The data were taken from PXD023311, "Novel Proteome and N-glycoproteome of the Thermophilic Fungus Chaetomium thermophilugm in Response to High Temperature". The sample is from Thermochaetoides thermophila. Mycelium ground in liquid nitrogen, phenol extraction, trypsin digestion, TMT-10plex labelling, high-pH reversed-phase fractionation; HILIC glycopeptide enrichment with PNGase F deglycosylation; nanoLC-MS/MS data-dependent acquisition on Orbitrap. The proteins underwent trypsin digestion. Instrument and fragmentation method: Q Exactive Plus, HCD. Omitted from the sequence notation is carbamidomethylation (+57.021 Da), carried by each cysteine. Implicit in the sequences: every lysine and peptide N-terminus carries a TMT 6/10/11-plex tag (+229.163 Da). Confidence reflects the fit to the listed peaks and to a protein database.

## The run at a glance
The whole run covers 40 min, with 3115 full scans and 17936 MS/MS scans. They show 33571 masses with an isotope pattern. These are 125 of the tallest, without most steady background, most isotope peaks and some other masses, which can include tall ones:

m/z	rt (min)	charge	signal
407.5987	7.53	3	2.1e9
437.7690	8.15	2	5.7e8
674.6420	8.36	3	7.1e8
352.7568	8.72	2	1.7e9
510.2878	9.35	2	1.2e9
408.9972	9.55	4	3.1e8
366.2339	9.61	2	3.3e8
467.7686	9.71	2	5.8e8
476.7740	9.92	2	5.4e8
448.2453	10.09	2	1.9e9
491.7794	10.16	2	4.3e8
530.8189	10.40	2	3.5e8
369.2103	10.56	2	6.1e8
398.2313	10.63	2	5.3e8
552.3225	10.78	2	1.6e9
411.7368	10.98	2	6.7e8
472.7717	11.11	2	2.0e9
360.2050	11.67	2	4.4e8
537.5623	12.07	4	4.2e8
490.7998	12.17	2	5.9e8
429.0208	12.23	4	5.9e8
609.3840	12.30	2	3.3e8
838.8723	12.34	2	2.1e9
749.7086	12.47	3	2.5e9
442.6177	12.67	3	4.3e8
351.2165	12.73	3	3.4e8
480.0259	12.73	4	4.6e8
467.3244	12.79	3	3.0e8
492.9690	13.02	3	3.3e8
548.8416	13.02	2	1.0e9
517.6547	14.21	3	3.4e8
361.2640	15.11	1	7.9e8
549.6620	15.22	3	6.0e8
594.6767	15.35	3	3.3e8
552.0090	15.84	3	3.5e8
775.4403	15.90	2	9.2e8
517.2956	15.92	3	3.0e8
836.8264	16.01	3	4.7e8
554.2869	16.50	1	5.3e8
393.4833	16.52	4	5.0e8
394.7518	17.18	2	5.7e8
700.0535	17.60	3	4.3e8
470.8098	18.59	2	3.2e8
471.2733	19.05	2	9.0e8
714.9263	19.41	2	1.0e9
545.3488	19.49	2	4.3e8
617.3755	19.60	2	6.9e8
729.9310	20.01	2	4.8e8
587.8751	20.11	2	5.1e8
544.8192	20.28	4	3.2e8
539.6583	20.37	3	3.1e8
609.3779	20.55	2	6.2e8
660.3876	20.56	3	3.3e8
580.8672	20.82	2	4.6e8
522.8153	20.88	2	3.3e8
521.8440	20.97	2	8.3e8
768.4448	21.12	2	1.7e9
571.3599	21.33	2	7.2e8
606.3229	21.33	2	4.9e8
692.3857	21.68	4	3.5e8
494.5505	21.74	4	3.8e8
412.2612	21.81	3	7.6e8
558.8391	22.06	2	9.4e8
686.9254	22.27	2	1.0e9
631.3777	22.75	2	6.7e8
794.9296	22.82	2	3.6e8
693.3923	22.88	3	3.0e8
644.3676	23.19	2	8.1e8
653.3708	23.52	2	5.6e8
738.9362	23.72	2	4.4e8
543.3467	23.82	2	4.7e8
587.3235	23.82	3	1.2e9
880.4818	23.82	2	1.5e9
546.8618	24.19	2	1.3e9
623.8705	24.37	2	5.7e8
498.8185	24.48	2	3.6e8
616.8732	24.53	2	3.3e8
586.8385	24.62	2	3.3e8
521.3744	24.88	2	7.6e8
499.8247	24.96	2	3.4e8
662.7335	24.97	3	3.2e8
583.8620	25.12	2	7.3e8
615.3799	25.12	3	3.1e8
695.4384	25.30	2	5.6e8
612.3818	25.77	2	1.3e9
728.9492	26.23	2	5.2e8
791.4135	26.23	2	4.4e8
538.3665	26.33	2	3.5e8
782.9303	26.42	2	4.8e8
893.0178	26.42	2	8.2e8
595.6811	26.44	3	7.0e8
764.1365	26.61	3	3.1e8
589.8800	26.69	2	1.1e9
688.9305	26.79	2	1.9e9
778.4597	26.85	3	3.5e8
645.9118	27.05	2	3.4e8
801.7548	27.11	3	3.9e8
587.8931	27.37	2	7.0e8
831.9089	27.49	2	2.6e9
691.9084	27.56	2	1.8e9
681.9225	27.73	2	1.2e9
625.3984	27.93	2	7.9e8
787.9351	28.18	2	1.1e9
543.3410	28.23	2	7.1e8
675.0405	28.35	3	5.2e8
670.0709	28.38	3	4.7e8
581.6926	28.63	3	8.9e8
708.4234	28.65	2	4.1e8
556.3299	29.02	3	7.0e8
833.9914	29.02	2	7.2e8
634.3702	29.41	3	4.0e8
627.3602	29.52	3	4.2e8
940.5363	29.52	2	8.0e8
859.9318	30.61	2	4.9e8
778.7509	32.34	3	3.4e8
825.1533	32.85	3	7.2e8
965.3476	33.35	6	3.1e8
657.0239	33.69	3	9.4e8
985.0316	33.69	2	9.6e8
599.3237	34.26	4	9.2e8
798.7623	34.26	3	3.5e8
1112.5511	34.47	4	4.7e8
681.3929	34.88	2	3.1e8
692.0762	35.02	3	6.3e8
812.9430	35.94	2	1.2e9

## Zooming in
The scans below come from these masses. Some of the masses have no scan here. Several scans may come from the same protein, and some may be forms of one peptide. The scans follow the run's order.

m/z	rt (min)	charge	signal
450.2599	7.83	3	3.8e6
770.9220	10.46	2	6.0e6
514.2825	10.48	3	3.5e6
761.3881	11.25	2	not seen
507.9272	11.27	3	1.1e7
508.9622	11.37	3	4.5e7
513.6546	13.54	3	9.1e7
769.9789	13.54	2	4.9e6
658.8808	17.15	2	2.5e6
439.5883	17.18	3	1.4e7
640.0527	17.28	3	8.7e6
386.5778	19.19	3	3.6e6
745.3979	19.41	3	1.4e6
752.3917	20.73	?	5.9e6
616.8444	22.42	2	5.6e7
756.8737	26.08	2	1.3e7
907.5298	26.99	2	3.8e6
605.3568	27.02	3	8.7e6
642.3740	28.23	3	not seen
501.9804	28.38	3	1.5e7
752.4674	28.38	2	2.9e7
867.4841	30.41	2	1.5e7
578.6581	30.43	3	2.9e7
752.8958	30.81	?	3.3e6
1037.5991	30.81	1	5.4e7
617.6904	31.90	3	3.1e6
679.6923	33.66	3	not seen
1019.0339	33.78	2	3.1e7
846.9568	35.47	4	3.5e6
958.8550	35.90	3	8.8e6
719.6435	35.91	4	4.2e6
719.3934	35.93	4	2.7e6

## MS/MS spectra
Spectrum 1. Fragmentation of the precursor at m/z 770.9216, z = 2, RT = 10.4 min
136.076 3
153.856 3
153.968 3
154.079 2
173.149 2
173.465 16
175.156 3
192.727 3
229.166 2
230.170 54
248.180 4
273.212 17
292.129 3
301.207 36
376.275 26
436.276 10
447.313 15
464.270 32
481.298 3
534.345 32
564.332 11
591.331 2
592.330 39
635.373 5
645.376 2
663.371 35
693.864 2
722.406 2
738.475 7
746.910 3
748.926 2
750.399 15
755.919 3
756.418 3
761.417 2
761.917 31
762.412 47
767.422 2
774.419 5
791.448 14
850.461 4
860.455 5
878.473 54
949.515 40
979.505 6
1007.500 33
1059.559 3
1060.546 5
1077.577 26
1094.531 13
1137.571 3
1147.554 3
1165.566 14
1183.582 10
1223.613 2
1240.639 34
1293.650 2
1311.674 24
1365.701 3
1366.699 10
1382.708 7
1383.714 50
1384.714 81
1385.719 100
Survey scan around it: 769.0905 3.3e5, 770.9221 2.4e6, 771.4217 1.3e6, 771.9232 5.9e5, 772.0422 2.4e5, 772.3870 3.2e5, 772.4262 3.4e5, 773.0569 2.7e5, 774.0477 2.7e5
Candidate: AYQASQESAK
Certainty: high, 99%
Protein: Fatty acid synthase subunit alpha (CTHT_0037740, G0S866, Chaetomium thermophilum)
Assigned peaks: 376.275 [y1]; 447.313 [y2]; 534.345 [y3]; 791.448 [y5]; 949.515 [y7]; 1077.577 [y8]; 1240.639 [y9]; 301.207 [b1]; 464.270 [b2]; 592.330 [b3]; 663.371 [b4]; 750.399 [b5]; 1007.500 [b7]; 1094.531 [b8]; 1165.566 [b9]; 645.376 [y4-H2O]; 774.419 [y5-NH3]; 1059.559 [y8-H2O]; 1060.546 [y8-NH3]; 1223.613 [y9-NH3]; 1147.554 [b9-H2O]; 273.212 [a1]; 436.276 [a2]; 564.332 [a3]; 635.373 [a4]; 722.406 [a5]; 979.505 [a7]; 1137.571 [a9]; 761.917 [p-H2O++]; 762.412 [p-NH3++]; 292.129 [internal YQ]; 136.076 [imm Y]; 230.170 [whole tag]

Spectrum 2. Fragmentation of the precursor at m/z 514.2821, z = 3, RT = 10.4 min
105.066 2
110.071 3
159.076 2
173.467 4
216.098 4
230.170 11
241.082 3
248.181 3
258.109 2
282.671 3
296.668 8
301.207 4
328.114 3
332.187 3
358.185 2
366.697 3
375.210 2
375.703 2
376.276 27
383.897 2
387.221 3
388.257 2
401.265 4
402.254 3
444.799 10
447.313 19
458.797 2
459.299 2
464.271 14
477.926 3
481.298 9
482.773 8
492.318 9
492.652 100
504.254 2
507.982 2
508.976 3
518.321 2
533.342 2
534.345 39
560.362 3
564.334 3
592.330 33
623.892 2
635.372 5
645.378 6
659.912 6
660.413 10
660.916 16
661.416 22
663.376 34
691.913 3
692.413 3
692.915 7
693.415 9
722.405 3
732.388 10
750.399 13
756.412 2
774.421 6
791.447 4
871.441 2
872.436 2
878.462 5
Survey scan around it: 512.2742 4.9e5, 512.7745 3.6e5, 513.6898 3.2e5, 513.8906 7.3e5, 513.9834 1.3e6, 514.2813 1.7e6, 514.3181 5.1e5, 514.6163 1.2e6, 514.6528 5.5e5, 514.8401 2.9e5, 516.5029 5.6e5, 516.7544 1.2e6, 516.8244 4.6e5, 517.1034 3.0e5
The same neutral mass as scan 1, at another charge and at about the same time. Shared peaks include that scan's b1, b2, b3, b5, y1, y2, y3 and y5.
Candidate: AYQASQESAK
Certainty: high, 99%
Protein: Fatty acid synthase subunit alpha (CTHT_0037740, G0S866, Chaetomium thermophilum)
Assigned peaks: 376.276 [y1]; 447.313 [y2]; 534.345 [y3]; 791.447 [y5]; 301.207 [b1]; 464.271 [b2]; 592.330 [b3]; 750.399 [b5]; 878.462 [b6]; 645.378 [y4-H2O]; 774.421 [y5-NH3]; 387.221 [y5-H2O++]; 732.388 [b5-H2O]; 564.334 [a3]; 722.405 [a5]; 159.076 [internal AS]; 216.098 [internal SQ]; 258.109 [internal QE]; 230.170 [whole tag]

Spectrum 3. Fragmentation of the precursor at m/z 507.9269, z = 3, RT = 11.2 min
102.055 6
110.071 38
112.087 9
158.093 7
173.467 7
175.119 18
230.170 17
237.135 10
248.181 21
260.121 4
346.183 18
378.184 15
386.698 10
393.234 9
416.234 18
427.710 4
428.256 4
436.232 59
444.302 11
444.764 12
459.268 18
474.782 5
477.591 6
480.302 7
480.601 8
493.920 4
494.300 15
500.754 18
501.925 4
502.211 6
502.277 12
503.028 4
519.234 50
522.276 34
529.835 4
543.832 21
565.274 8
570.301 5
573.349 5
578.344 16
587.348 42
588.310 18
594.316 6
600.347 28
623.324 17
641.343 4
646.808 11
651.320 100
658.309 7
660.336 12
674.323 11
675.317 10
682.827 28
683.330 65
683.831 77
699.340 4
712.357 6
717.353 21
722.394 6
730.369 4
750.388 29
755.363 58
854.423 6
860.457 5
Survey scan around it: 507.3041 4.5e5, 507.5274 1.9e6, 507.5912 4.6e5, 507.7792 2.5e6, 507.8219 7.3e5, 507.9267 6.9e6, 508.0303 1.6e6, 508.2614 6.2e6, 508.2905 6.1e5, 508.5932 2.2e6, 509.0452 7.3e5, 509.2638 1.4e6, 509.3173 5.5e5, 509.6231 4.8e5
Candidate: YEEVPRPSCR
Certainty: high, 99%
Protein: Fatty acid synthase subunit alpha (CTHT_0037740, G0S866, Chaetomium thermophilum)
Assigned peaks: 175.119 [y1]; 519.234 [y4]; 260.121 [y4++]; 386.698 [y6++]; 436.232 [y7++]; 500.754 [y8++]; 565.274 [y9++]; 393.234 [b1]; 522.276 [b2]; 651.320 [b3]; 750.388 [b4]; 502.277 [b6++]; 594.316 [b8++]; 158.093 [y1-NH3]; 502.211 [y4-NH3]; 658.309 [y5-NH3]; 755.363 [y6-NH3]; 378.184 [y6-NH3++]; 854.423 [y7-NH3]; 623.324 [a3]; 722.394 [a4]; 501.925 [p-H2O+++]; 102.055 [imm E]; 112.087 [imm R-NH3]; 230.170 [whole tag]

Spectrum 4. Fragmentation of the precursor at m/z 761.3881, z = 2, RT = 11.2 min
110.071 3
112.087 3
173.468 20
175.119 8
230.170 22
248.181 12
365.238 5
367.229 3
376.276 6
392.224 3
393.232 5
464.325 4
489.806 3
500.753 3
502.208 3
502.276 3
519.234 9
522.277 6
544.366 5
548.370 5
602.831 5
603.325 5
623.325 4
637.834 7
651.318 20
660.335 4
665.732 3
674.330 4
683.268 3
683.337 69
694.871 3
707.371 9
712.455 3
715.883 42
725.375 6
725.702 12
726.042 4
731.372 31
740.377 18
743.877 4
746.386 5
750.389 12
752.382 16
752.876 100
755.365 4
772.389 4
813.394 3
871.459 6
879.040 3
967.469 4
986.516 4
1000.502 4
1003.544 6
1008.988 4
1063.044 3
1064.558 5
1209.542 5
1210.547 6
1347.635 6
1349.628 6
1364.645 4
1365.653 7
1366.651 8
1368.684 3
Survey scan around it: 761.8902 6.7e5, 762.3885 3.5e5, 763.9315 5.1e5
Same neutral mass as scan 3, in a different charge state and at about the same time. The peaks in common include that scan's b1, b2, b3, b4, b6++, y1, y4 and y8++.
Candidate: YEEVPRPSCR
Certainty: high, 99%
Protein: Fatty acid synthase subunit alpha (CTHT_0037740, G0S866, Chaetomium thermophilum)
Assigned peaks: 175.119 [y1]; 519.234 [y4]; 772.389 [y6]; 871.459 [y7]; 1000.502 [y8]; 500.753 [y8++]; 393.232 [b1]; 522.277 [b2]; 651.318 [b3]; 750.389 [b4]; 1003.544 [b6]; 502.276 [b6++]; 674.330 [b9++]; 502.208 [y4-NH3]; 755.365 [y6-NH3]; 986.516 [b6-NH3]; 365.238 [a1]; 623.325 [a3]; 752.382 [p-H2O++]; 752.876 [p-NH3++]; 112.087 [imm R-NH3]; 230.170 [whole tag]

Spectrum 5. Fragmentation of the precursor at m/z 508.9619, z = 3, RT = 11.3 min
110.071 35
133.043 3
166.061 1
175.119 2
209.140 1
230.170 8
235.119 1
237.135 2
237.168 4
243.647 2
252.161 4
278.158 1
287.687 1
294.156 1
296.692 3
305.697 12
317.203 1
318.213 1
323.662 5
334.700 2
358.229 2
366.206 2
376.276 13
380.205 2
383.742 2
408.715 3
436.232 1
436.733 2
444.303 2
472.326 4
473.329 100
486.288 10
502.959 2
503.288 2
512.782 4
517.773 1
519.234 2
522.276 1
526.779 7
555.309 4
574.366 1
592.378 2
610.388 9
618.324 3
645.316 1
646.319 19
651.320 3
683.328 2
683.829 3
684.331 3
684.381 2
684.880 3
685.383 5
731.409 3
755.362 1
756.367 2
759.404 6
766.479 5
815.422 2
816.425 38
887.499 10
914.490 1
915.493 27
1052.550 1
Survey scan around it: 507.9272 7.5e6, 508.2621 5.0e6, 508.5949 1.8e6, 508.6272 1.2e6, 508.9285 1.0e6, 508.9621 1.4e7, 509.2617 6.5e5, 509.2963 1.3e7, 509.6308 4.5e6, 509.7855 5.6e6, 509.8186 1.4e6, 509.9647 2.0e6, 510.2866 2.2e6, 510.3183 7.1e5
Candidate: GAQCIGVHPK
Certainty: high, 99%
Protein: Fatty acid synthase subunit alpha (CTHT_0037740, G0S866, Chaetomium thermophilum)
Assigned peaks: 376.276 [y1]; 473.329 [y2]; 237.168 [y2++]; 610.388 [y3]; 305.697 [y3++]; 766.479 [y5]; 383.742 [y5++]; 358.229 [b2]; 486.288 [b3]; 646.319 [b4]; 759.404 [b5]; 816.425 [b6]; 915.493 [b7]; 1052.550 [b8]; 526.779 [b8++]; 592.378 [y3-H2O]; 517.773 [b8-H2O++]; 618.324 [a4]; 731.409 [a5]; 887.499 [a7]; 502.959 [p-H2O+++]; 503.288 [p-NH3+++]; 209.140 [internal VH-CO]; 235.119 [internal HP]; 237.135 [internal VH]; 294.156 [internal GVH]; 110.071 [imm H]; 133.043 [imm C(cam)]; 230.170 [whole tag]

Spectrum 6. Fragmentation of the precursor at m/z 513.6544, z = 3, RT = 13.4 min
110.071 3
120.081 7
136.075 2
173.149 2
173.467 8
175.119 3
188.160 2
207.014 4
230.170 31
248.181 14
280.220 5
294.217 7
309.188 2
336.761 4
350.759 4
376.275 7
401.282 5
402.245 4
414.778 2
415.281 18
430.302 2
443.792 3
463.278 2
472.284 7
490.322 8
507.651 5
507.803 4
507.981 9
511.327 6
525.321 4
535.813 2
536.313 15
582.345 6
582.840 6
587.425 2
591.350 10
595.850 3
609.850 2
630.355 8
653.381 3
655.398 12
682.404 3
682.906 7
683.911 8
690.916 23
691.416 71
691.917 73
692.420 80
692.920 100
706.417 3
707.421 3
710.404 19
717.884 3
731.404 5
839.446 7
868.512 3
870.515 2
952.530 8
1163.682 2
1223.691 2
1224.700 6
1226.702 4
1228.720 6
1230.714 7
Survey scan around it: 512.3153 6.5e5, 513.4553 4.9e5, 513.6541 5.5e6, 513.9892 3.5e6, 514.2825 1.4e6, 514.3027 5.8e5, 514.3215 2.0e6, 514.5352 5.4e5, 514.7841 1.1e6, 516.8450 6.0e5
Candidate: KLEGYNK
Certainty: high, 99%
Protein: Nicotinate-nucleotide pyrophosphorylase [carboxylating] (CTHT_0014810, G0S1U1, Chaetomium thermophilum)
Assigned peaks: 376.275 [y1]; 490.322 [y2]; 653.381 [y3]; 710.404 [y4]; 839.446 [y5]; 952.530 [y6]; 587.425 [b1]; 294.217 [b1++]; 350.759 [b2++]; 415.281 [b3++]; 443.792 [b4++]; 525.321 [b5++]; 1163.682 [b6]; 582.345 [b6++]; 507.651 [p-H2O+++]; 507.981 [p-NH3+++]; 136.075 [imm Y]; 230.170 [whole tag]

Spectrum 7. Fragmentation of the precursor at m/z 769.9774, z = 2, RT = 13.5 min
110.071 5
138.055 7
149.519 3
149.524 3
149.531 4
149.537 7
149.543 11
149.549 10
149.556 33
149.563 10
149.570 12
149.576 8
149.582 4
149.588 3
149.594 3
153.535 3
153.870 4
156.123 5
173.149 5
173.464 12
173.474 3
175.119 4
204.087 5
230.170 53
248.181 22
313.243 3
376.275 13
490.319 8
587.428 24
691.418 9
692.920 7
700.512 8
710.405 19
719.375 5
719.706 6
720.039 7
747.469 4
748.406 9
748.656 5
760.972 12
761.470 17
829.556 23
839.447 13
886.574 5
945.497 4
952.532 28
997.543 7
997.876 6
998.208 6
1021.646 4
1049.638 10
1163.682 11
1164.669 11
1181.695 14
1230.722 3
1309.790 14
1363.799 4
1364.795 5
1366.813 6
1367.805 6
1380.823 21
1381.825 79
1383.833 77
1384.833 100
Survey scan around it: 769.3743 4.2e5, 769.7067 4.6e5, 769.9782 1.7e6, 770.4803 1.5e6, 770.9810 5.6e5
Same neutral mass as scan 6, in a different charge state and at about the same time. Shared peaks include that scan's b1, b6, y1, y2, y4, y5 and y6.
Candidate: KLEGYNK
Certainty: high, 99%
Protein: Nicotinate-nucleotide pyrophosphorylase [carboxylating] (CTHT_0014810, G0S1U1, Chaetomium thermophilum)
Assigned peaks: 376.275 [y1]; 490.319 [y2]; 710.405 [y4]; 839.447 [y5]; 952.532 [y6]; 587.428 [b1]; 700.512 [b2]; 829.556 [b3]; 886.574 [b4]; 1049.638 [b5]; 1163.682 [b6]; 1021.646 [a5]; 760.972 [p-H2O++]; 761.470 [p-NH3++]; 230.170 [whole tag]

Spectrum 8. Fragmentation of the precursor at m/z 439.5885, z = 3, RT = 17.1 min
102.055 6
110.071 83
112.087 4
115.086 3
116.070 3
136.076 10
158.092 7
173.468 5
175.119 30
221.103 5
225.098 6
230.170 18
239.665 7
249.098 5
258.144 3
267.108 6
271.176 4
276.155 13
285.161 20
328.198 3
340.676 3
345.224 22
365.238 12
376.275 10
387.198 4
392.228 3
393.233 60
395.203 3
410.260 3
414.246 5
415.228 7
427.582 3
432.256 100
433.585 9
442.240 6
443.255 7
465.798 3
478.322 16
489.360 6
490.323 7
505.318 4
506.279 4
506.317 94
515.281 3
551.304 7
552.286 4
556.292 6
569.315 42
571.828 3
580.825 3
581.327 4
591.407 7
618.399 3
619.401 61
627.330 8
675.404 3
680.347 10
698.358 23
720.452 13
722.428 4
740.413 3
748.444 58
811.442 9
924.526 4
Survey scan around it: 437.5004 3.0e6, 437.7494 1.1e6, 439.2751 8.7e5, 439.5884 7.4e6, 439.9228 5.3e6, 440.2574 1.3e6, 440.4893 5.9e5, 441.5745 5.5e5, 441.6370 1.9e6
Candidate: YILEHSGIR
Certainty: high, 99%
Protein: Fatty acid synthase subunit alpha (CTHT_0037740, G0S866, Chaetomium thermophilum)
Assigned peaks: 175.119 [y1]; 345.224 [y3]; 432.256 [y4]; 569.315 [y5]; 285.161 [y5++]; 698.358 [y6]; 811.442 [y7]; 924.526 [y8]; 393.233 [b1]; 506.317 [b2]; 619.401 [b3]; 748.444 [b4]; 443.255 [b5++]; 515.281 [b7++]; 571.828 [b8++]; 158.092 [y1-NH3]; 271.176 [y2-NH3]; 328.198 [y3-NH3]; 414.246 [y4-H2O]; 415.228 [y4-NH3]; 551.304 [y5-H2O]; 552.286 [y5-NH3]; 276.155 [y5-H2O++]; 680.347 [y6-H2O]; 340.676 [y6-H2O++]; 506.279 [b7-H2O++]; 365.238 [a1]; 478.322 [a2]; 591.407 [a3]; 720.452 [a4]; 433.585 [p-H2O+++]; 225.098 [internal HS]; 249.098 [internal EH-H2O]; 258.144 [internal SGI]; 267.108 [internal EH]; 395.203 [internal HSGI]; 102.055 [imm E]; 110.071 [imm H]; 112.087 [imm R-NH3]; 136.076 [imm Y]; 230.170 [whole tag]

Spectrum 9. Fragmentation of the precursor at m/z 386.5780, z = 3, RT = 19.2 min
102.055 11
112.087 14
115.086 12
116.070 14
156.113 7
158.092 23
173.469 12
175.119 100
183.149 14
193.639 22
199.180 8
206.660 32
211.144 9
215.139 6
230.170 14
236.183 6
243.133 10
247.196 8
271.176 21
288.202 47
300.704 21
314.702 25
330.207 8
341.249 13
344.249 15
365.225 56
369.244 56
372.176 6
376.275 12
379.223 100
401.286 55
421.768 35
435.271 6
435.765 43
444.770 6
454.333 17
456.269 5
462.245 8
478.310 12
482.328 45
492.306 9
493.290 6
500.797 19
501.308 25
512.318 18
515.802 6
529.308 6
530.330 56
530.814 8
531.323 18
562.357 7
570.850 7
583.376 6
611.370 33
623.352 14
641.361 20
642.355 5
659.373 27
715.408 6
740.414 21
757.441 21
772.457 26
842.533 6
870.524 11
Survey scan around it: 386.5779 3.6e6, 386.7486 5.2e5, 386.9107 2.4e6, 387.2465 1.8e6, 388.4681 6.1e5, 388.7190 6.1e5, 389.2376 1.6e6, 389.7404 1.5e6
Candidate: RLEELLR
Certainty: low, 50%
Also possible: RLEEILR - low, 50%
I/L variants: identical fragment masses.
Protein: ATP dependent RNA helicase (Dob1)-like protein (CTHT_0001850, G0RZ64, Chaetomium thermophilum)
Assigned peaks under the best match: 175.119 [y1]; 288.202 [y2]; 401.286 [y3]; 530.330 [y4]; 659.373 [y5]; 772.457 [y6]; 193.639 [b1++]; 314.702 [b3++]; 757.441 [b4]; 379.223 [b4++]; 870.524 [b5]; 435.765 [b5++]; 492.306 [b6++]; 158.092 [y1-NH3]; 271.176 [y2-NH3]; 512.318 [y4-H2O]; 641.361 [y5-H2O]; 482.328 [b2-NH3]; 611.370 [b3-NH3]; 740.414 [b4-NH3]; 842.533 [a5]; 215.139 [internal LE-CO]; 243.133 [internal LE]; 372.176 [internal LEE]; 102.055 [imm E]; 112.087 [imm R-NH3]; 230.170 [whole tag]

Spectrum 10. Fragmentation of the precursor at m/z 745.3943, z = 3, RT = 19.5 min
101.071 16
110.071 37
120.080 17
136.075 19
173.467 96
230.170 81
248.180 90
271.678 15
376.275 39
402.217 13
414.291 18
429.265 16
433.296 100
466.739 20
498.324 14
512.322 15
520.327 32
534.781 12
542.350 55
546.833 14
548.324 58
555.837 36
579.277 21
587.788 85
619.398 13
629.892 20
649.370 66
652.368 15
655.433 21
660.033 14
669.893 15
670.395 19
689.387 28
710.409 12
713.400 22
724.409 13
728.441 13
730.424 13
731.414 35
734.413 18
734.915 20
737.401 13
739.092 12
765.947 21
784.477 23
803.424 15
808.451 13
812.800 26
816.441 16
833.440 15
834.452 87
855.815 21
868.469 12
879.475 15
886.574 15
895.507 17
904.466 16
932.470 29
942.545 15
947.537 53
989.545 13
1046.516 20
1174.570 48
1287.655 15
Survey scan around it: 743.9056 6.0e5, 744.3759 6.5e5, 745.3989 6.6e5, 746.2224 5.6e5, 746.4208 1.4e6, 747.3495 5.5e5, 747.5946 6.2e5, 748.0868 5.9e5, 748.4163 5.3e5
Candidate: ALQM(ox)NENQILGQTN(deam)GK
Certainty: fairly high, 90%
Protein: Fatty acid synthase subunit alpha (CTHT_0037740, G0S866, Chaetomium thermophilum)
Assigned peaks: 376.275 [y1]; 433.296 [y2]; 548.324 [y3]; 649.370 [y4]; 834.452 [y6]; 947.537 [y7]; 414.291 [b2]; 542.350 [b3]; 689.387 [b4]; 803.424 [b5]; 932.470 [b6]; 1046.516 [b7]; 1174.570 [b8]; 1287.655 [b9]; 816.441 [y6-H2O]; 868.469 [b6-CH4SO]; 101.071 [imm Q]; 230.170 [whole tag]

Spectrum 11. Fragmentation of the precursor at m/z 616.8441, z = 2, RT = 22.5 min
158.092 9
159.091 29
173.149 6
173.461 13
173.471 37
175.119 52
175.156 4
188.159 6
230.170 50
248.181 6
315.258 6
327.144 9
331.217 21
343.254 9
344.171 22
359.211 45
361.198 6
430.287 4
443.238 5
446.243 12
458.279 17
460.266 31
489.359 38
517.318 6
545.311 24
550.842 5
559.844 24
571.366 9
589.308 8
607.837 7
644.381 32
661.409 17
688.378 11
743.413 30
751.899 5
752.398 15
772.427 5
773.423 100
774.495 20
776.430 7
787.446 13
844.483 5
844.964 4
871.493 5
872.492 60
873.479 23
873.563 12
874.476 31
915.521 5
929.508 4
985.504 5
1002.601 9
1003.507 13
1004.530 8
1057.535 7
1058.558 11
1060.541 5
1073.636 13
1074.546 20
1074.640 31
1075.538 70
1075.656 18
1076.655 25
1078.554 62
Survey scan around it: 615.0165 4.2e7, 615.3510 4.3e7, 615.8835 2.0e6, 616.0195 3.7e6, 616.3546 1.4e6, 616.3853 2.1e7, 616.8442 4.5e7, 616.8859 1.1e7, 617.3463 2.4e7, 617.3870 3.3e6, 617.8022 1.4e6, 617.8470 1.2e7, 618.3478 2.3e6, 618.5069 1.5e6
Candidate: ESVVEVWR
Certainty: high, 99%
Protein: Actin-related protein 4 (CTHT_0055020, G0SBW4, Chaetomium thermophilum)
Assigned peaks: 175.119 [y1]; 361.198 [y2]; 460.266 [y3]; 589.308 [y4]; 688.378 [y5]; 787.446 [y6]; 874.476 [y7]; 359.211 [b1]; 446.243 [b2]; 545.311 [b3]; 644.381 [b4]; 773.423 [b5]; 872.492 [b6]; 158.092 [y1-NH3]; 344.171 [y2-NH3]; 443.238 [y3-NH3]; 331.217 [a1]; 517.318 [a3]; 607.837 [p-H2O++]; 159.091 [imm W]; 230.170 [whole tag]

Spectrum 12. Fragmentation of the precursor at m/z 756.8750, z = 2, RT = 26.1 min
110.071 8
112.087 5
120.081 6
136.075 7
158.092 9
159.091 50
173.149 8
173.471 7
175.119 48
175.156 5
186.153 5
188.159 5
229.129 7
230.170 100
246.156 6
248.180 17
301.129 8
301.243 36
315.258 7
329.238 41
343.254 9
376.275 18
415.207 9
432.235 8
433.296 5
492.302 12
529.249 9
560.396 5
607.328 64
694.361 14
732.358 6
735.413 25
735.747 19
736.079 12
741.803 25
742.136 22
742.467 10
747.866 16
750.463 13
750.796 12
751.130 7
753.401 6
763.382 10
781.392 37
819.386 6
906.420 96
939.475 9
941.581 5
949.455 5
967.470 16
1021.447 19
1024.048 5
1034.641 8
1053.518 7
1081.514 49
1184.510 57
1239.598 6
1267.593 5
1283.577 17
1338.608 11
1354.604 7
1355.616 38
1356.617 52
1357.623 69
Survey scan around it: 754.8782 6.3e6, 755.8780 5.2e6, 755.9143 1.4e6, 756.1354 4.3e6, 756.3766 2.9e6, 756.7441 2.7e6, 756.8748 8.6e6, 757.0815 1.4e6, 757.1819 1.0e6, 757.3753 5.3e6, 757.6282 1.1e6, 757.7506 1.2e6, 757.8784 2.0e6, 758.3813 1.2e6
Candidate: VYDSSWNWAR
Certainty: high, 99%
Protein: Fatty acid synthase subunit alpha (CTHT_0037740, G0S866, Chaetomium thermophilum)
Assigned peaks: 175.119 [y1]; 246.156 [y2]; 432.235 [y3]; 732.358 [y5]; 819.386 [y6]; 906.420 [y7]; 1021.447 [y8]; 1184.510 [y9]; 329.238 [b1]; 492.302 [b2]; 607.328 [b3]; 694.361 [b4]; 781.392 [b5]; 967.470 [b6]; 1081.514 [b7]; 1267.593 [b8]; 158.092 [y1-NH3]; 229.129 [y2-NH3]; 415.207 [y3-NH3]; 529.249 [y4-NH3]; 763.382 [b5-H2O]; 949.455 [b6-H2O]; 301.243 [a1]; 753.401 [a5]; 939.475 [a6]; 1053.518 [a7]; 1239.598 [a8]; 747.866 [p-H2O++]; 301.129 [internal WN]; 112.087 [imm R-NH3]; 136.075 [imm Y]; 159.091 [imm W]; 230.170 [whole tag]

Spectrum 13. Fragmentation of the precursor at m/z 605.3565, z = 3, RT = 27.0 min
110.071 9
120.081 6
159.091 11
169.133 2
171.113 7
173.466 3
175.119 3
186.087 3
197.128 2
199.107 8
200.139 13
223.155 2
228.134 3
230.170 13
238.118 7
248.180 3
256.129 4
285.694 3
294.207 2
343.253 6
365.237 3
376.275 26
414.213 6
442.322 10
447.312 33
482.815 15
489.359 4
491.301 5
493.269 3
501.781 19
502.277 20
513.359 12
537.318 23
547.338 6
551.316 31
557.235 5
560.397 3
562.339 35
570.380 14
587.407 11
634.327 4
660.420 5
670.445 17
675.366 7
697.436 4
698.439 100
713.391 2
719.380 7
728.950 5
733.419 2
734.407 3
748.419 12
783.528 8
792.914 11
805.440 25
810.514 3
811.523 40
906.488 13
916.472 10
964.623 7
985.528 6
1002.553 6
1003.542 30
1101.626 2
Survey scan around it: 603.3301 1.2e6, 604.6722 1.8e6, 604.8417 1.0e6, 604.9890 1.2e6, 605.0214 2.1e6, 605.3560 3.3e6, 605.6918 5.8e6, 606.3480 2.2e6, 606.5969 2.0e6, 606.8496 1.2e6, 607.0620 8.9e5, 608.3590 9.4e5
Candidate: LVAGQIPTGWDAK
Certainty: high, 99%
Protein: Fatty acid synthase subunit alpha (CTHT_0037740, G0S866, Chaetomium thermophilum)
Assigned peaks: 376.275 [y1]; 447.312 [y2]; 562.339 [y3]; 748.419 [y4]; 805.440 [y5]; 906.488 [y6]; 1003.542 [y7]; 502.277 [y7++]; 343.253 [b1]; 442.322 [b2]; 513.359 [b3]; 570.380 [b4]; 698.439 [b5]; 811.523 [b6]; 985.528 [y7-H2O]; 493.269 [y7-H2O++]; 670.445 [a5]; 783.528 [a6]; 171.113 [internal VA]; 186.087 [internal GQ]; 199.107 [internal PT]; 228.134 [internal VAG]; 238.118 [internal PTG-H2O]; 256.129 [internal PTG]; 557.235 [internal PTGWD]; 159.091 [imm W]; 230.170 [whole tag]

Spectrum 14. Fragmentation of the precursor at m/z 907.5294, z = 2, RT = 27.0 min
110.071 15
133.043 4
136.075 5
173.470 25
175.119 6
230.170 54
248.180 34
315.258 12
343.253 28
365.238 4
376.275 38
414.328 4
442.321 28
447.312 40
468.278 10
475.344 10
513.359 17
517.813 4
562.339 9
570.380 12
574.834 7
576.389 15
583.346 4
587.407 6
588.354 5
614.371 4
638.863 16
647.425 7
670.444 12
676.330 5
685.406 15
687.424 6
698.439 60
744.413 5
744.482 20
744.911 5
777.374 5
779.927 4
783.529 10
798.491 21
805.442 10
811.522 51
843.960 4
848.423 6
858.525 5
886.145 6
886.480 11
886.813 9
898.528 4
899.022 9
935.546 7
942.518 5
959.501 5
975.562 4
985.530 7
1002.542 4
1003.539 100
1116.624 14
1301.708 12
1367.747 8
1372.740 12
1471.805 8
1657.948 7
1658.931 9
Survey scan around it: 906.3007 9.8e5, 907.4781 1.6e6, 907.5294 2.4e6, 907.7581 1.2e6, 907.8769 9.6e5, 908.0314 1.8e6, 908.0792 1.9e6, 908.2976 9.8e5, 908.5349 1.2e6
The same neutral mass as scan 13, in a different charge state and at about the same time. The peaks in common include scan 13's b4, b5, b6, y1, y2, y3, y5 and y7.
Candidate: LVAGQIPTGWDAK
Certainty: high, 99%
Protein: Fatty acid synthase subunit alpha (CTHT_0037740, G0S866, Chaetomium thermophilum)
Assigned peaks: 376.275 [y1]; 447.312 [y2]; 562.339 [y3]; 805.442 [y5]; 1003.539 [y7]; 1116.624 [y8]; 1301.708 [y10]; 1372.740 [y11]; 1471.805 [y12]; 343.253 [b1]; 442.321 [b2]; 513.359 [b3]; 570.380 [b4]; 698.439 [b5]; 811.522 [b6]; 1367.747 [b11]; 985.530 [y7-H2O]; 315.258 [a1]; 414.328 [a2]; 670.444 [a5]; 783.529 [a6]; 898.528 [p-H2O++]; 899.022 [p-NH3++]; 230.170 [whole tag]

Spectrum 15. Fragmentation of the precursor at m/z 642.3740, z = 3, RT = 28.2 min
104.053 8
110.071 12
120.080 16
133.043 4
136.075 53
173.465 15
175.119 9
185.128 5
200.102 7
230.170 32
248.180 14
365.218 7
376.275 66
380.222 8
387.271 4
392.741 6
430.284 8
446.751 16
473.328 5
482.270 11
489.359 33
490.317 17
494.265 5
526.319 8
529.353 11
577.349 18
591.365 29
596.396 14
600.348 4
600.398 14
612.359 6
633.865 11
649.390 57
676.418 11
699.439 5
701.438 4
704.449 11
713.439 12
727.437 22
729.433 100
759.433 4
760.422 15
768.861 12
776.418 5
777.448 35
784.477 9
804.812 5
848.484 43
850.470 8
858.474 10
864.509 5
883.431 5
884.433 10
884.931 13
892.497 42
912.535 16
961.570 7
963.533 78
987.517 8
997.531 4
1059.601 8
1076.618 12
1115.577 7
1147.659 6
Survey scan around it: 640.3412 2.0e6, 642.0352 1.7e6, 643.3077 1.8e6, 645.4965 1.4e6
Candidate: TVVAEYAIAQCLK picked at isotope +1
Certainty: high, 99%
Protein: ATP dependent RNA helicase (Dob1)-like protein (CTHT_0001850, G0RZ64, Chaetomium thermophilum)
Assigned peaks: 376.275 [y1]; 489.359 [y2]; 649.390 [y3]; 777.448 [y4]; 848.484 [y5]; 961.570 [y6]; 430.284 [b2]; 529.353 [b3]; 729.433 [b5]; 892.497 [b6]; 963.533 [b7]; 1076.618 [b8]; 1147.659 [b9]; 759.433 [y4-H2O]; 760.422 [y4-NH3]; 701.438 [a5]; 185.128 [internal AI]; 200.102 [internal AQ]; 133.043 [imm C(cam)]; 136.075 [imm Y]; 230.170 [whole tag]

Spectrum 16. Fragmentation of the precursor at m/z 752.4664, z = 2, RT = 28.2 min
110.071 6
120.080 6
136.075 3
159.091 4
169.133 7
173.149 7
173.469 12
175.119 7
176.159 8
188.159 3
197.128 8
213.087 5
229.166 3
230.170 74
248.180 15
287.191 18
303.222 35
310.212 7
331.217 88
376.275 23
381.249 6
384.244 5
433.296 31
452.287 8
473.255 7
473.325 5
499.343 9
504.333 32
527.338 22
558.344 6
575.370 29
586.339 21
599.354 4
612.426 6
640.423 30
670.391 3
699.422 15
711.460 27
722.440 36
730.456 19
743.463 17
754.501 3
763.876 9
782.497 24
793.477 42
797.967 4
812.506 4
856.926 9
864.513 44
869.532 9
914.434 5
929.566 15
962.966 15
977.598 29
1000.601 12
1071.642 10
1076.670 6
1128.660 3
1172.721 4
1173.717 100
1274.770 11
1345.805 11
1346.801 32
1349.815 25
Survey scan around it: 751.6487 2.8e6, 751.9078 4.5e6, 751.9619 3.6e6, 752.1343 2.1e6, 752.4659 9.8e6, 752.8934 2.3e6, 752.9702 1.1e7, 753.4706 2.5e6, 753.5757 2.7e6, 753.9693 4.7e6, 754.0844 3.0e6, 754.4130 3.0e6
Candidate: TPVLAAFAAGK
Certainty: high, 99%
Protein: Actin-related protein 4 (CTHT_0055020, G0SBW4, Chaetomium thermophilum)
Assigned peaks: 376.275 [y1]; 433.296 [y2]; 504.333 [y3]; 575.370 [y4]; 722.440 [y5]; 793.477 [y6]; 864.513 [y7]; 977.598 [y8]; 1076.670 [y9]; 1173.717 [y10]; 331.217 [b1]; 527.338 [b3]; 640.423 [b4]; 711.460 [b5]; 782.497 [b6]; 929.566 [b7]; 1000.601 [b8]; 1071.642 [b9]; 1128.660 [b10]; 558.344 [y4-NH3]; 303.222 [a1]; 499.343 [a3]; 612.426 [a4]; 754.501 [a6]; 743.463 [p-H2O++]; 169.133 [internal PV-CO]; 197.128 [internal PV]; 310.212 [internal PVL]; 381.249 [internal PVLA]; 452.287 [internal PVLAA]; 599.354 [internal PVLAAF]; 120.080 [imm F]; 230.170 [whole tag]

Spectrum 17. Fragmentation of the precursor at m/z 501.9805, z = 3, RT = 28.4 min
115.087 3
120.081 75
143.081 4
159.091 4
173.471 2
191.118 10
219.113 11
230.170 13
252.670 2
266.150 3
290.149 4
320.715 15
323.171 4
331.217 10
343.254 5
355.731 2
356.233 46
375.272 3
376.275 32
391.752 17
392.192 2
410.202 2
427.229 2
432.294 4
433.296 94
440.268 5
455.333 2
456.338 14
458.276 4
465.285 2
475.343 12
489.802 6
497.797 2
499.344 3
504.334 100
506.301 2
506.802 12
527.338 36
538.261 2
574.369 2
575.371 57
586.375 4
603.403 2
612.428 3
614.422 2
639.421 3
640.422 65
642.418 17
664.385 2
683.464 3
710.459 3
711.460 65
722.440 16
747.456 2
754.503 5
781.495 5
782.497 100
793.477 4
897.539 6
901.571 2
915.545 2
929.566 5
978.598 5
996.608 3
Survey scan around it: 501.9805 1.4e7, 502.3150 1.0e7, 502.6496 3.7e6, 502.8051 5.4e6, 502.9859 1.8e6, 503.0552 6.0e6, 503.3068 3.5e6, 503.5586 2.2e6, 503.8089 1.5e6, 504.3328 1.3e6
Same neutral mass as scan 16, in a different charge state and at about the same time. The peaks in common include scan 16's b6, b7, y1, y2, y3, y4, y5 and y6.
Candidate: TPVLAAFAAGK
Certainty: high, 99%
Protein: Actin-related protein 4 (CTHT_0055020, G0SBW4, Chaetomium thermophilum)
Assigned peaks: 376.275 [y1]; 433.296 [y2]; 504.334 [y3]; 252.670 [y3++]; 575.371 [y4]; 722.440 [y5]; 793.477 [y6]; 331.217 [b1]; 527.338 [b3]; 640.422 [b4]; 711.460 [b5]; 782.497 [b6]; 929.566 [b7]; 499.344 [a3]; 612.428 [a4]; 683.464 [a5]; 754.503 [a6]; 901.571 [a7]; 115.087 [internal AA-CO]; 143.081 [internal AA]; 191.118 [internal AF-CO]; 219.113 [internal AF]; 290.149 [internal AAF]; 120.081 [imm F]; 230.170 [whole tag]
Probable second peptide in the scan: IIWPTGVPPAGSQVK, 4+, precursor 502.80. Ions: 456.338 [b2]; 475.343 [y2]; 603.403 [y3]; 642.418 [b3]; 747.456 [y5]; 897.539 [b6]; 915.545 [y7]; 996.608 [b7]

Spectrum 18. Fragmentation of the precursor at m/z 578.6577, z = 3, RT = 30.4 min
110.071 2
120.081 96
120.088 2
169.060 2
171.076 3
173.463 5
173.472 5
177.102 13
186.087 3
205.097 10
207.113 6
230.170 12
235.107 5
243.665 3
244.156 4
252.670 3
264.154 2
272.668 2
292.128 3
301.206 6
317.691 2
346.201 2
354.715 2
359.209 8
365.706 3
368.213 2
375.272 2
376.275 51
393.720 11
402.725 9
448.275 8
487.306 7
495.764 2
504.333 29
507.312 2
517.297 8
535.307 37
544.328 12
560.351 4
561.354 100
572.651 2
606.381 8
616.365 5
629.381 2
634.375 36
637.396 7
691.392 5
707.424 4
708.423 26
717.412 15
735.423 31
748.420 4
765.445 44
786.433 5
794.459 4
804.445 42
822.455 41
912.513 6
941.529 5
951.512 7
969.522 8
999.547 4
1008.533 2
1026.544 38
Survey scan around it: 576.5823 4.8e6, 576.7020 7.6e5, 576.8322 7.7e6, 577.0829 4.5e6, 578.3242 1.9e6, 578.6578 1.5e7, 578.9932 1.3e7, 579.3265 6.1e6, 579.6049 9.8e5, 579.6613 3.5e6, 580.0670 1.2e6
Candidate: AFSVTSFGFGQK
Certainty: high, 99%
Protein: Fatty acid synthase subunit alpha (CTHT_0037740, G0S866, Chaetomium thermophilum)
Assigned peaks: 376.275 [y1]; 504.333 [y2]; 252.670 [y2++]; 561.354 [y3]; 708.423 [y4]; 354.715 [y4++]; 765.445 [y5]; 912.513 [y6]; 999.547 [y7]; 301.206 [b1]; 448.275 [b2]; 535.307 [b3]; 634.375 [b4]; 735.423 [b5]; 822.455 [b6]; 969.522 [b7]; 1026.544 [b8]; 487.306 [y2-NH3]; 244.156 [y2-NH3++]; 544.328 [y3-NH3]; 272.668 [y3-NH3++]; 691.392 [y4-NH3]; 346.201 [y4-NH3++]; 748.420 [y5-NH3]; 517.297 [b3-H2O]; 616.365 [b4-H2O]; 717.412 [b5-H2O]; 804.445 [b6-H2O]; 951.512 [b7-H2O]; 1008.533 [b8-H2O]; 507.312 [a3]; 606.381 [a4]; 707.424 [a5]; 794.459 [a6]; 941.529 [a7]; 572.651 [p-H2O+++]; 177.102 [internal FG-CO]; 186.087 [internal GQ]; 205.097 [internal FG]; 207.113 [internal FS-CO]; 235.107 [internal FS]; 292.128 [internal SFG]; 120.081 [imm F]; 230.170 [whole tag]

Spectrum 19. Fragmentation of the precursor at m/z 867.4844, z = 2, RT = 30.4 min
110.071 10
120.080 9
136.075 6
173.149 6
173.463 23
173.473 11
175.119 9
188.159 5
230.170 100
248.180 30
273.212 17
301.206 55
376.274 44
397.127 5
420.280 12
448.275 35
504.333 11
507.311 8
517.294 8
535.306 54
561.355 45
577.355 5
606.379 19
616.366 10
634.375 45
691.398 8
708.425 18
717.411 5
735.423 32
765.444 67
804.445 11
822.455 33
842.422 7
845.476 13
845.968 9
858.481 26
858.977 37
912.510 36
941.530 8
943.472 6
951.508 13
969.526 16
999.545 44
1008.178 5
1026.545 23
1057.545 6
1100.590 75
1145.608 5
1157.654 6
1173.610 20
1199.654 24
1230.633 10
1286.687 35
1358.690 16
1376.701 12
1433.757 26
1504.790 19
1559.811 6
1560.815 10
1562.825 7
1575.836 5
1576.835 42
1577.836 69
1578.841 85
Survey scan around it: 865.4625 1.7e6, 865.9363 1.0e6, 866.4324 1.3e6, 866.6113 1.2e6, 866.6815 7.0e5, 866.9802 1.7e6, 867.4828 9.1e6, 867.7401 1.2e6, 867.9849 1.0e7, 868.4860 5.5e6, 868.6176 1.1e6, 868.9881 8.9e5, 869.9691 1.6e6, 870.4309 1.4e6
The same neutral mass as scan 18, in a different charge state and at about the same time. Recurring here: scan 18's b8, y1, y2, y3, y4, y5, y6 and y7.
Candidate: AFSVTSFGFGQK
Certainty: high, 99%
Protein: Fatty acid synthase subunit alpha (CTHT_0037740, G0S866, Chaetomium thermophilum)
Assigned peaks: 376.274 [y1]; 504.333 [y2]; 561.355 [y3]; 708.425 [y4]; 765.444 [y5]; 912.510 [y6]; 999.545 [y7]; 1100.590 [y8]; 1199.654 [y9]; 1286.687 [y10]; 1433.757 [y11]; 301.206 [b1]; 448.275 [b2]; 535.306 [b3]; 634.375 [b4]; 735.423 [b5]; 822.455 [b6]; 969.526 [b7]; 1026.545 [b8]; 1173.610 [b9]; 1230.633 [b10]; 1358.690 [b11]; 691.398 [y4-NH3]; 517.294 [b3-H2O]; 616.366 [b4-H2O]; 717.411 [b5-H2O]; 804.445 [b6-H2O]; 951.508 [b7-H2O]; 273.212 [a1]; 420.280 [a2]; 507.311 [a3]; 606.379 [a4]; 941.530 [a7]; 858.481 [p-H2O++]; 858.977 [p-NH3++]; 120.080 [imm F]; 230.170 [whole tag]

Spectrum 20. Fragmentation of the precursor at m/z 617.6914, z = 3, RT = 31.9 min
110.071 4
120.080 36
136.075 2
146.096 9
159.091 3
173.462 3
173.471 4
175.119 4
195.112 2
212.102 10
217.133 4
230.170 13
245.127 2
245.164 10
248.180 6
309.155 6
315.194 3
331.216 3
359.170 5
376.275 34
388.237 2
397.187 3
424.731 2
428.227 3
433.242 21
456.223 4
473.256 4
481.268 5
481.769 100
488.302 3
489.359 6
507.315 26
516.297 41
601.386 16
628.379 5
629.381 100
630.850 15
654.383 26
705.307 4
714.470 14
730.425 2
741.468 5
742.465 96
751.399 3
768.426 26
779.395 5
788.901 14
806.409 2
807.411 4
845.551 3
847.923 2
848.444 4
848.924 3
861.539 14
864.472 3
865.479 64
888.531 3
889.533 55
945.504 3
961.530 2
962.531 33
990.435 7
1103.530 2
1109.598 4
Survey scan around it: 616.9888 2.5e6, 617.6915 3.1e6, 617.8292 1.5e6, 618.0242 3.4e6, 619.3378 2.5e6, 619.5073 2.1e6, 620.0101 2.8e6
Candidate: TGQLIFPPNFMK
Certainty: high, 99%
Protein: Fatty acid synthase subunit alpha (CTHT_0037740, G0S866, Chaetomium thermophilum)
Assigned peaks: 376.275 [y1]; 507.315 [y2]; 654.383 [y3]; 768.426 [y4]; 865.479 [y5]; 433.242 [y5++]; 962.531 [y6]; 481.769 [y6++]; 1109.598 [y7]; 331.216 [b1]; 388.237 [b2]; 516.297 [b3]; 629.381 [b4]; 742.465 [b5]; 889.533 [b6]; 751.399 [y4-NH3]; 848.444 [y5-NH3]; 424.731 [y5-NH3++]; 945.504 [y6-NH3]; 473.256 [y6-NH3++]; 488.302 [a3]; 601.386 [a4]; 714.470 [a5]; 861.539 [a6]; 195.112 [internal PP]; 212.102 [internal PN]; 217.133 [internal FP-CO]; 245.127 [internal FP]; 309.155 [internal PPN]; 359.170 [internal PNF]; 456.223 [internal FPPN]; 120.080 [imm F]; 230.170 [whole tag]

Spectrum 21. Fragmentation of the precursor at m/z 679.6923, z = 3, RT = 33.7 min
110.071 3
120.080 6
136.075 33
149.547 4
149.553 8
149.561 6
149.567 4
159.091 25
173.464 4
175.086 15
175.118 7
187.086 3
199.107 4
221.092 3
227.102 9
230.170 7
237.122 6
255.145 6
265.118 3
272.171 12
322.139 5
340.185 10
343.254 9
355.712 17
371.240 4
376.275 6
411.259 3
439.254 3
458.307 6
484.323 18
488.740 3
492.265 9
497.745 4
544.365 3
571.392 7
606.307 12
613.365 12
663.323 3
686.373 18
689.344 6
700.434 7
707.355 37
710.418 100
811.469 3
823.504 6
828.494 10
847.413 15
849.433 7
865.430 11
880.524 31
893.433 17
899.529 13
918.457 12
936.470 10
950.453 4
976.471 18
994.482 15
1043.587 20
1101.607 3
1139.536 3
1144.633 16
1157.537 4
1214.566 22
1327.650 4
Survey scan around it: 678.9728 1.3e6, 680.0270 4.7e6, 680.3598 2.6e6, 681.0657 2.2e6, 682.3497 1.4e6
Candidate: FDNTWTYGLPELVPR
Certainty: high, 99%
Protein: Nicotinate-nucleotide pyrophosphorylase [carboxylating] (CTHT_0014810, G0S1U1, Chaetomium thermophilum)
Assigned peaks: 175.118 [y1]; 272.171 [y2]; 371.240 [y3]; 484.323 [y4]; 613.365 [y5]; 710.418 [y6]; 355.712 [y6++]; 823.504 [y7]; 880.524 [y8]; 1043.587 [y9]; 1144.633 [y10]; 492.265 [b2]; 606.307 [b3]; 707.355 [b4]; 893.433 [b5]; 994.482 [b6]; 1157.537 [b7]; 1214.566 [b8]; 1327.650 [b9]; 255.145 [y2-NH3]; 689.344 [b4-H2O]; 976.471 [b6-H2O]; 1139.536 [b7-H2O]; 199.107 [internal PE-CO]; 221.092 [internal YG]; 227.102 [internal PE]; 237.122 [internal TY-CO]; 265.118 [internal TY]; 322.139 [internal TYG]; 340.185 [internal LPE]; 439.254 [internal PELV]; 120.080 [imm F]; 136.075 [imm Y]; 159.091 [imm W]; 230.170 [whole tag]
Probable second peptide in the scan: IPM(ox)DYSWAQELGLIR, 3+, precursor 679.69. Ions: 458.307 [y4]; 571.392 [y5]; 700.434 [y6]; 828.494 [y7]; 865.430 [b5]; 899.529 [y8]

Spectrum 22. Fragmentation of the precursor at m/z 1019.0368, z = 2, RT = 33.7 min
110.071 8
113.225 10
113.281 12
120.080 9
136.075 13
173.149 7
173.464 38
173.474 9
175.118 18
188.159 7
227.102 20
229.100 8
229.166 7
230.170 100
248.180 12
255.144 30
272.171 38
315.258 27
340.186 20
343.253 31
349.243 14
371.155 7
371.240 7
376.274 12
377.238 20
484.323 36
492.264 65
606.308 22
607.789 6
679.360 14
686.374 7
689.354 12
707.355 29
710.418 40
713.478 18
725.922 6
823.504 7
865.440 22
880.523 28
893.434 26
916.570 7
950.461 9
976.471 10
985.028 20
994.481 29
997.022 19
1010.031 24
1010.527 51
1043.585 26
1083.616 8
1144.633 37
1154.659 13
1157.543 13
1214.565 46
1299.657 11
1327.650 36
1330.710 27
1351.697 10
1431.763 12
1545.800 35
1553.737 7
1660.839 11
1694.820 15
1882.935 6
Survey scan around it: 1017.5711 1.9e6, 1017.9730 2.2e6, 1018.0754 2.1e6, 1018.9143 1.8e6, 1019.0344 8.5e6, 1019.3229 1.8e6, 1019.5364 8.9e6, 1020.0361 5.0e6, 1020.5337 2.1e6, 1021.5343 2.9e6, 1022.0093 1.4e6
Same neutral mass as scan 21, at another charge and at about the same time. The peaks in common include that scan's y2, y3, y4, y6, y7, y8, y9 and y10.
Candidate: FDNTWTYGLPELVPR
Certainty: high, 99%
Protein: Nicotinate-nucleotide pyrophosphorylase [carboxylating] (CTHT_0014810, G0S1U1, Chaetomium thermophilum)
Assigned peaks: 175.118 [y1]; 272.171 [y2]; 371.240 [y3]; 484.323 [y4]; 710.418 [y6]; 823.504 [y7]; 880.523 [y8]; 1043.585 [y9]; 1144.633 [y10]; 1330.710 [y11]; 1431.763 [y12]; 1545.800 [y13]; 1660.839 [y14]; 377.238 [b1]; 492.264 [b2]; 606.308 [b3]; 707.355 [b4]; 893.434 [b5]; 994.481 [b6]; 1157.543 [b7]; 1214.565 [b8]; 1327.650 [b9]; 1553.737 [b11]; 255.144 [y2-NH3]; 976.471 [b6-H2O]; 349.243 [a1]; 679.360 [a4]; 865.440 [a5]; 1299.657 [a9]; 1010.031 [p-H2O++]; 1010.527 [p-NH3++]; 227.102 [internal PE]; 340.186 [internal LPE]; 120.080 [imm F]; 136.075 [imm Y]; 230.170 [whole tag]

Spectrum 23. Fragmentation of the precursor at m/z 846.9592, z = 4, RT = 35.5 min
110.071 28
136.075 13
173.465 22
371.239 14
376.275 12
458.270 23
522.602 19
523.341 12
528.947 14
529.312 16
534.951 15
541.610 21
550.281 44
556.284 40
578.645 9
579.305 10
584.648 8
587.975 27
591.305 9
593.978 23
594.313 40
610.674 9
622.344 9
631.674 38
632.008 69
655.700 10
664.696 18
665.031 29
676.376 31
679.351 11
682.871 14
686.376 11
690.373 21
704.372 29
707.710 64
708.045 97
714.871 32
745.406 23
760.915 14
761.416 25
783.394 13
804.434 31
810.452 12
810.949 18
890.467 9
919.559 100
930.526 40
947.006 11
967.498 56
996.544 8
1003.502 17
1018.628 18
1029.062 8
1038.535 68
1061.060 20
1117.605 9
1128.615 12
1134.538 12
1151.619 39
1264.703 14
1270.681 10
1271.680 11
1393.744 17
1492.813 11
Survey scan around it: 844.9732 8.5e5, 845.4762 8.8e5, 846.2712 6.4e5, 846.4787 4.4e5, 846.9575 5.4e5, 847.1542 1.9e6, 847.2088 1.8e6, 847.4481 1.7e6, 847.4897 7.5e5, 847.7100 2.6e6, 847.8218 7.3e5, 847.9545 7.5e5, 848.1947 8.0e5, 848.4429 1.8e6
Candidate: M(ox)RPEVEQELAHTLLVELLAYQFASPVR
Certainty: high, 99%
Protein: Fatty acid synthase subunit alpha (CTHT_0037740, G0S866, Chaetomium thermophilum)
Assigned peaks: 371.239 [y3]; 458.270 [y4]; 529.312 [y5]; 676.376 [y6]; 804.434 [y7]; 967.498 [y8]; 1038.535 [y9]; 1151.619 [y10]; 1264.703 [y11]; 1393.744 [y12]; 1492.813 [y13]; 679.351 [b9++]; 714.871 [b10++]; 783.394 [b11++]; 522.602 [b11+++]; 556.284 [b12+++]; 890.467 [b13++]; 593.978 [b13+++]; 947.006 [b14++]; 631.674 [b14+++]; 996.544 [b15++]; 664.696 [b15+++]; 1061.060 [b16++]; 707.710 [b16+++]; 1117.605 [b17++]; 745.406 [b17+++]; 110.071 [imm H]; 136.075 [imm Y]; 594.313 [b13+++ M+1]; 632.008 [b14+++ M+1]; 665.031 [b15+++ M+1]; 708.045 [b16+++ M+1]

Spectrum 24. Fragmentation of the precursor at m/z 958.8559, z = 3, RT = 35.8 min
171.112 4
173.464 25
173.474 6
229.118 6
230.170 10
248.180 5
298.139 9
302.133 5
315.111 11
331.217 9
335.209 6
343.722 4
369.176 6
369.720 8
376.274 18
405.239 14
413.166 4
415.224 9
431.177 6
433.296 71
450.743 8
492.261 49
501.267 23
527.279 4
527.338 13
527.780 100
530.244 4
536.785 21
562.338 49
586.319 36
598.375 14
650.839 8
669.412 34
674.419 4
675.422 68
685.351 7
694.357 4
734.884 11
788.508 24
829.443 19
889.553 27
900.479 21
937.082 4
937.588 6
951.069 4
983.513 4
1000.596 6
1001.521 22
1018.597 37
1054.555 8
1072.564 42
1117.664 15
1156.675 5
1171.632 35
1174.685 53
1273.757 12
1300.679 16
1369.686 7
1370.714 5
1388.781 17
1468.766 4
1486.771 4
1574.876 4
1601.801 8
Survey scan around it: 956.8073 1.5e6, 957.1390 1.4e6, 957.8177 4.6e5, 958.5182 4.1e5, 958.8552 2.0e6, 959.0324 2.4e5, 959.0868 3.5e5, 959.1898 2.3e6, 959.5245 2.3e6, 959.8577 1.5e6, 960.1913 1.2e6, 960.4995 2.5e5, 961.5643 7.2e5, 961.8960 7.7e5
Candidate: TPVAACATAVESVDVGVETILEGK
Certainty: high, 99%
Protein: Fatty acid synthase subunit alpha (CTHT_0037740, G0S866, Chaetomium thermophilum)
Assigned peaks: 376.274 [y1]; 433.296 [y2]; 562.338 [y3]; 675.422 [y4]; 788.508 [y5]; 889.553 [y6]; 1018.597 [y7]; 1117.664 [y8]; 1174.685 [y9]; 1273.757 [y10]; 1388.781 [y11]; 1574.876 [y13]; 331.217 [b1]; 527.338 [b3]; 598.375 [b4]; 669.412 [b5]; 829.443 [b6]; 900.479 [b7]; 1001.521 [b8]; 1072.564 [b9]; 1171.632 [b10]; 1300.679 [b11]; 1486.771 [b13]; 1601.801 [b14]; 1156.675 [y9-H2O]; 983.513 [b8-H2O]; 1054.555 [b9-H2O]; 1369.686 [b12-H2O]; 1468.766 [b13-H2O]; 171.112 [internal VA]; 229.118 [internal VE]; 302.133 [internal SVD]; 431.177 [internal ESVD]; 230.170 [whole tag]

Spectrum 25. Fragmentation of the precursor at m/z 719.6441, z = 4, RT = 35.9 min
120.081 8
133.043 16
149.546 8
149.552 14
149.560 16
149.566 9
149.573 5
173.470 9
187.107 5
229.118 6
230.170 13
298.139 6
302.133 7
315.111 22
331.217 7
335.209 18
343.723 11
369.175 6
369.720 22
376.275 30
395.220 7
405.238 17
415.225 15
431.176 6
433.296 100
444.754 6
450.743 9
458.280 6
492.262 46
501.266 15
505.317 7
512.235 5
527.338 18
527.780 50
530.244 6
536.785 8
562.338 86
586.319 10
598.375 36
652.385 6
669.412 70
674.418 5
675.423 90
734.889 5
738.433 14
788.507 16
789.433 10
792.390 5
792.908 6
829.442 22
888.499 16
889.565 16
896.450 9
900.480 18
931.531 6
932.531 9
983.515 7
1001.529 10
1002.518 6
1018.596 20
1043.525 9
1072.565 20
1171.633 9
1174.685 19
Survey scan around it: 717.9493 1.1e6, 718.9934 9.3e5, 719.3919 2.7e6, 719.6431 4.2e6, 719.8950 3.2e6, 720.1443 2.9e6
Candidate: TPVAACATAVESVDVGVETILEGK picked at isotope +1
Certainty: high, 99%
Protein: Fatty acid synthase subunit alpha (CTHT_0037740, G0S866, Chaetomium thermophilum)
Assigned peaks: 376.275 [y1]; 433.296 [y2]; 562.338 [y3]; 675.423 [y4]; 788.507 [y5]; 1018.596 [y7]; 1174.685 [y9]; 331.217 [b1]; 527.338 [b3]; 598.375 [b4]; 669.412 [b5]; 829.442 [b6]; 900.480 [b7]; 1001.529 [b8]; 1072.565 [b9]; 1171.633 [b10]; 983.515 [b8-H2O]; 187.107 [internal SV]; 229.118 [internal VE]; 302.133 [internal SVD]; 431.176 [internal ESVD]; 133.043 [imm C(cam)]; 230.170 [whole tag]

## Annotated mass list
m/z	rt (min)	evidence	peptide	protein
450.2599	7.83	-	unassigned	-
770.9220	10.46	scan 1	AYQASQESAK	Fatty acid synthase subunit alpha (G0S866)
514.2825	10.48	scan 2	AYQASQESAK	Fatty acid synthase subunit alpha (G0S866)
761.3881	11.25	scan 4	YEEVPRPSCR	Fatty acid synthase subunit alpha (G0S866)
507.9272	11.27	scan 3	YEEVPRPSCR	Fatty acid synthase subunit alpha (G0S866)
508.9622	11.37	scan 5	GAQCIGVHPK	Fatty acid synthase subunit alpha (G0S866)
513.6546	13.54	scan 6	KLEGYNK	Nicotinate-nucleotide pyrophosphorylase [carboxylating] (G0S1U1)
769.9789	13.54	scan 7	KLEGYNK	Nicotinate-nucleotide pyrophosphorylase [carboxylating] (G0S1U1)
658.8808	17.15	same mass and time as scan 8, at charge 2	YILEHSGIR	Fatty acid synthase subunit alpha (G0S866)
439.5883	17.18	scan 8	YILEHSGIR	Fatty acid synthase subunit alpha (G0S866)
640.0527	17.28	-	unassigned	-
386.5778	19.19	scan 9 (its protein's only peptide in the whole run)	RLEELLR (I or L uncertain)	ATP dependent RNA helicase (Dob1)-like protein (G0RZ64) (rests on one peptide)
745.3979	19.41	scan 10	ALQM(ox)NENQILGQTN(deam)GK	Fatty acid synthase subunit alpha (G0S866)
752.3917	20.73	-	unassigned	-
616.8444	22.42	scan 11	ESVVEVWR	Actin-related protein 4 (G0SBW4)
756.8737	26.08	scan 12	VYDSSWNWAR	Fatty acid synthase subunit alpha (G0S866)
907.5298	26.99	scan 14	LVAGQIPTGWDAK	Fatty acid synthase subunit alpha (G0S866)
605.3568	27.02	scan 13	LVAGQIPTGWDAK	Fatty acid synthase subunit alpha (G0S866)
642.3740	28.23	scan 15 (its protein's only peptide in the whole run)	TVVAEYAIAQCLK picked at isotope +1	ATP dependent RNA helicase (Dob1)-like protein (G0RZ64) (rests on one peptide)
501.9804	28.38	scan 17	TPVLAAFAAGK	Actin-related protein 4 (G0SBW4)
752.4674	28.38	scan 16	TPVLAAFAAGK	Actin-related protein 4 (G0SBW4)
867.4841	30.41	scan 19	AFSVTSFGFGQK	Fatty acid synthase subunit alpha (G0S866)
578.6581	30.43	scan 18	AFSVTSFGFGQK	Fatty acid synthase subunit alpha (G0S866)
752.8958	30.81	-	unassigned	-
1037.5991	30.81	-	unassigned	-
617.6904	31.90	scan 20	TGQLIFPPNFMK	Fatty acid synthase subunit alpha (G0S866)
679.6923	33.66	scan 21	FDNTWTYGLPELVPR	Nicotinate-nucleotide pyrophosphorylase [carboxylating] (G0S1U1)
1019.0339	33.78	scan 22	FDNTWTYGLPELVPR	Nicotinate-nucleotide pyrophosphorylase [carboxylating] (G0S1U1)
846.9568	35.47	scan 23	M(ox)RPEVEQELAHTLLVELLAYQFASPVR	Fatty acid synthase subunit alpha (G0S866)
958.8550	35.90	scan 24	TPVAACATAVESVDVGVETILEGK	Fatty acid synthase subunit alpha (G0S866)
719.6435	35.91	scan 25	TPVAACATAVESVDVGVETILEGK picked at isotope +1	Fatty acid synthase subunit alpha (G0S866)
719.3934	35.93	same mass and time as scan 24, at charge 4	TPVAACATAVESVDVGVETILEGK	Fatty acid synthase subunit alpha (G0S866)

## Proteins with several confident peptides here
- Scans 1, 2, 3, 4, 5, 8, 10, 12, 13, 14, 18, 19, 20, 23, 24 and 25: 11 peptides of Fatty acid synthase subunit alpha (CTHT_0037740, G0S866, Chaetomium thermophilum). These scans cover residues 1-27, 357-366, 398-407, 508-517, 576-591, 1066-1074, 1154-1166, 1270-1293, 1611-1632 and 1701-1712 of its 1865 residues.
- Scans 6, 7, 21 and 22: 2 peptides of Nicotinate-nucleotide pyrophosphorylase [carboxylating] (CTHT_0014810, G0S1U1, Chaetomium thermophilum). These scans cover residues 599-605 and 668-682 of its 1194 residues.
- Scans 9 and 15: 2 peptides of ATP dependent RNA helicase (Dob1)-like protein (CTHT_0001850, G0RZ64, Chaetomium thermophilum). These scans cover residues 191-203 and 1054-1060 of its 1097 residues.
- Scans 11, 16 and 17: 2 peptides of Actin-related protein 4 (CTHT_0055020, G0SBW4, Chaetomium thermophilum). These scans cover residues 180-190 and 292-299 of its 468 residues.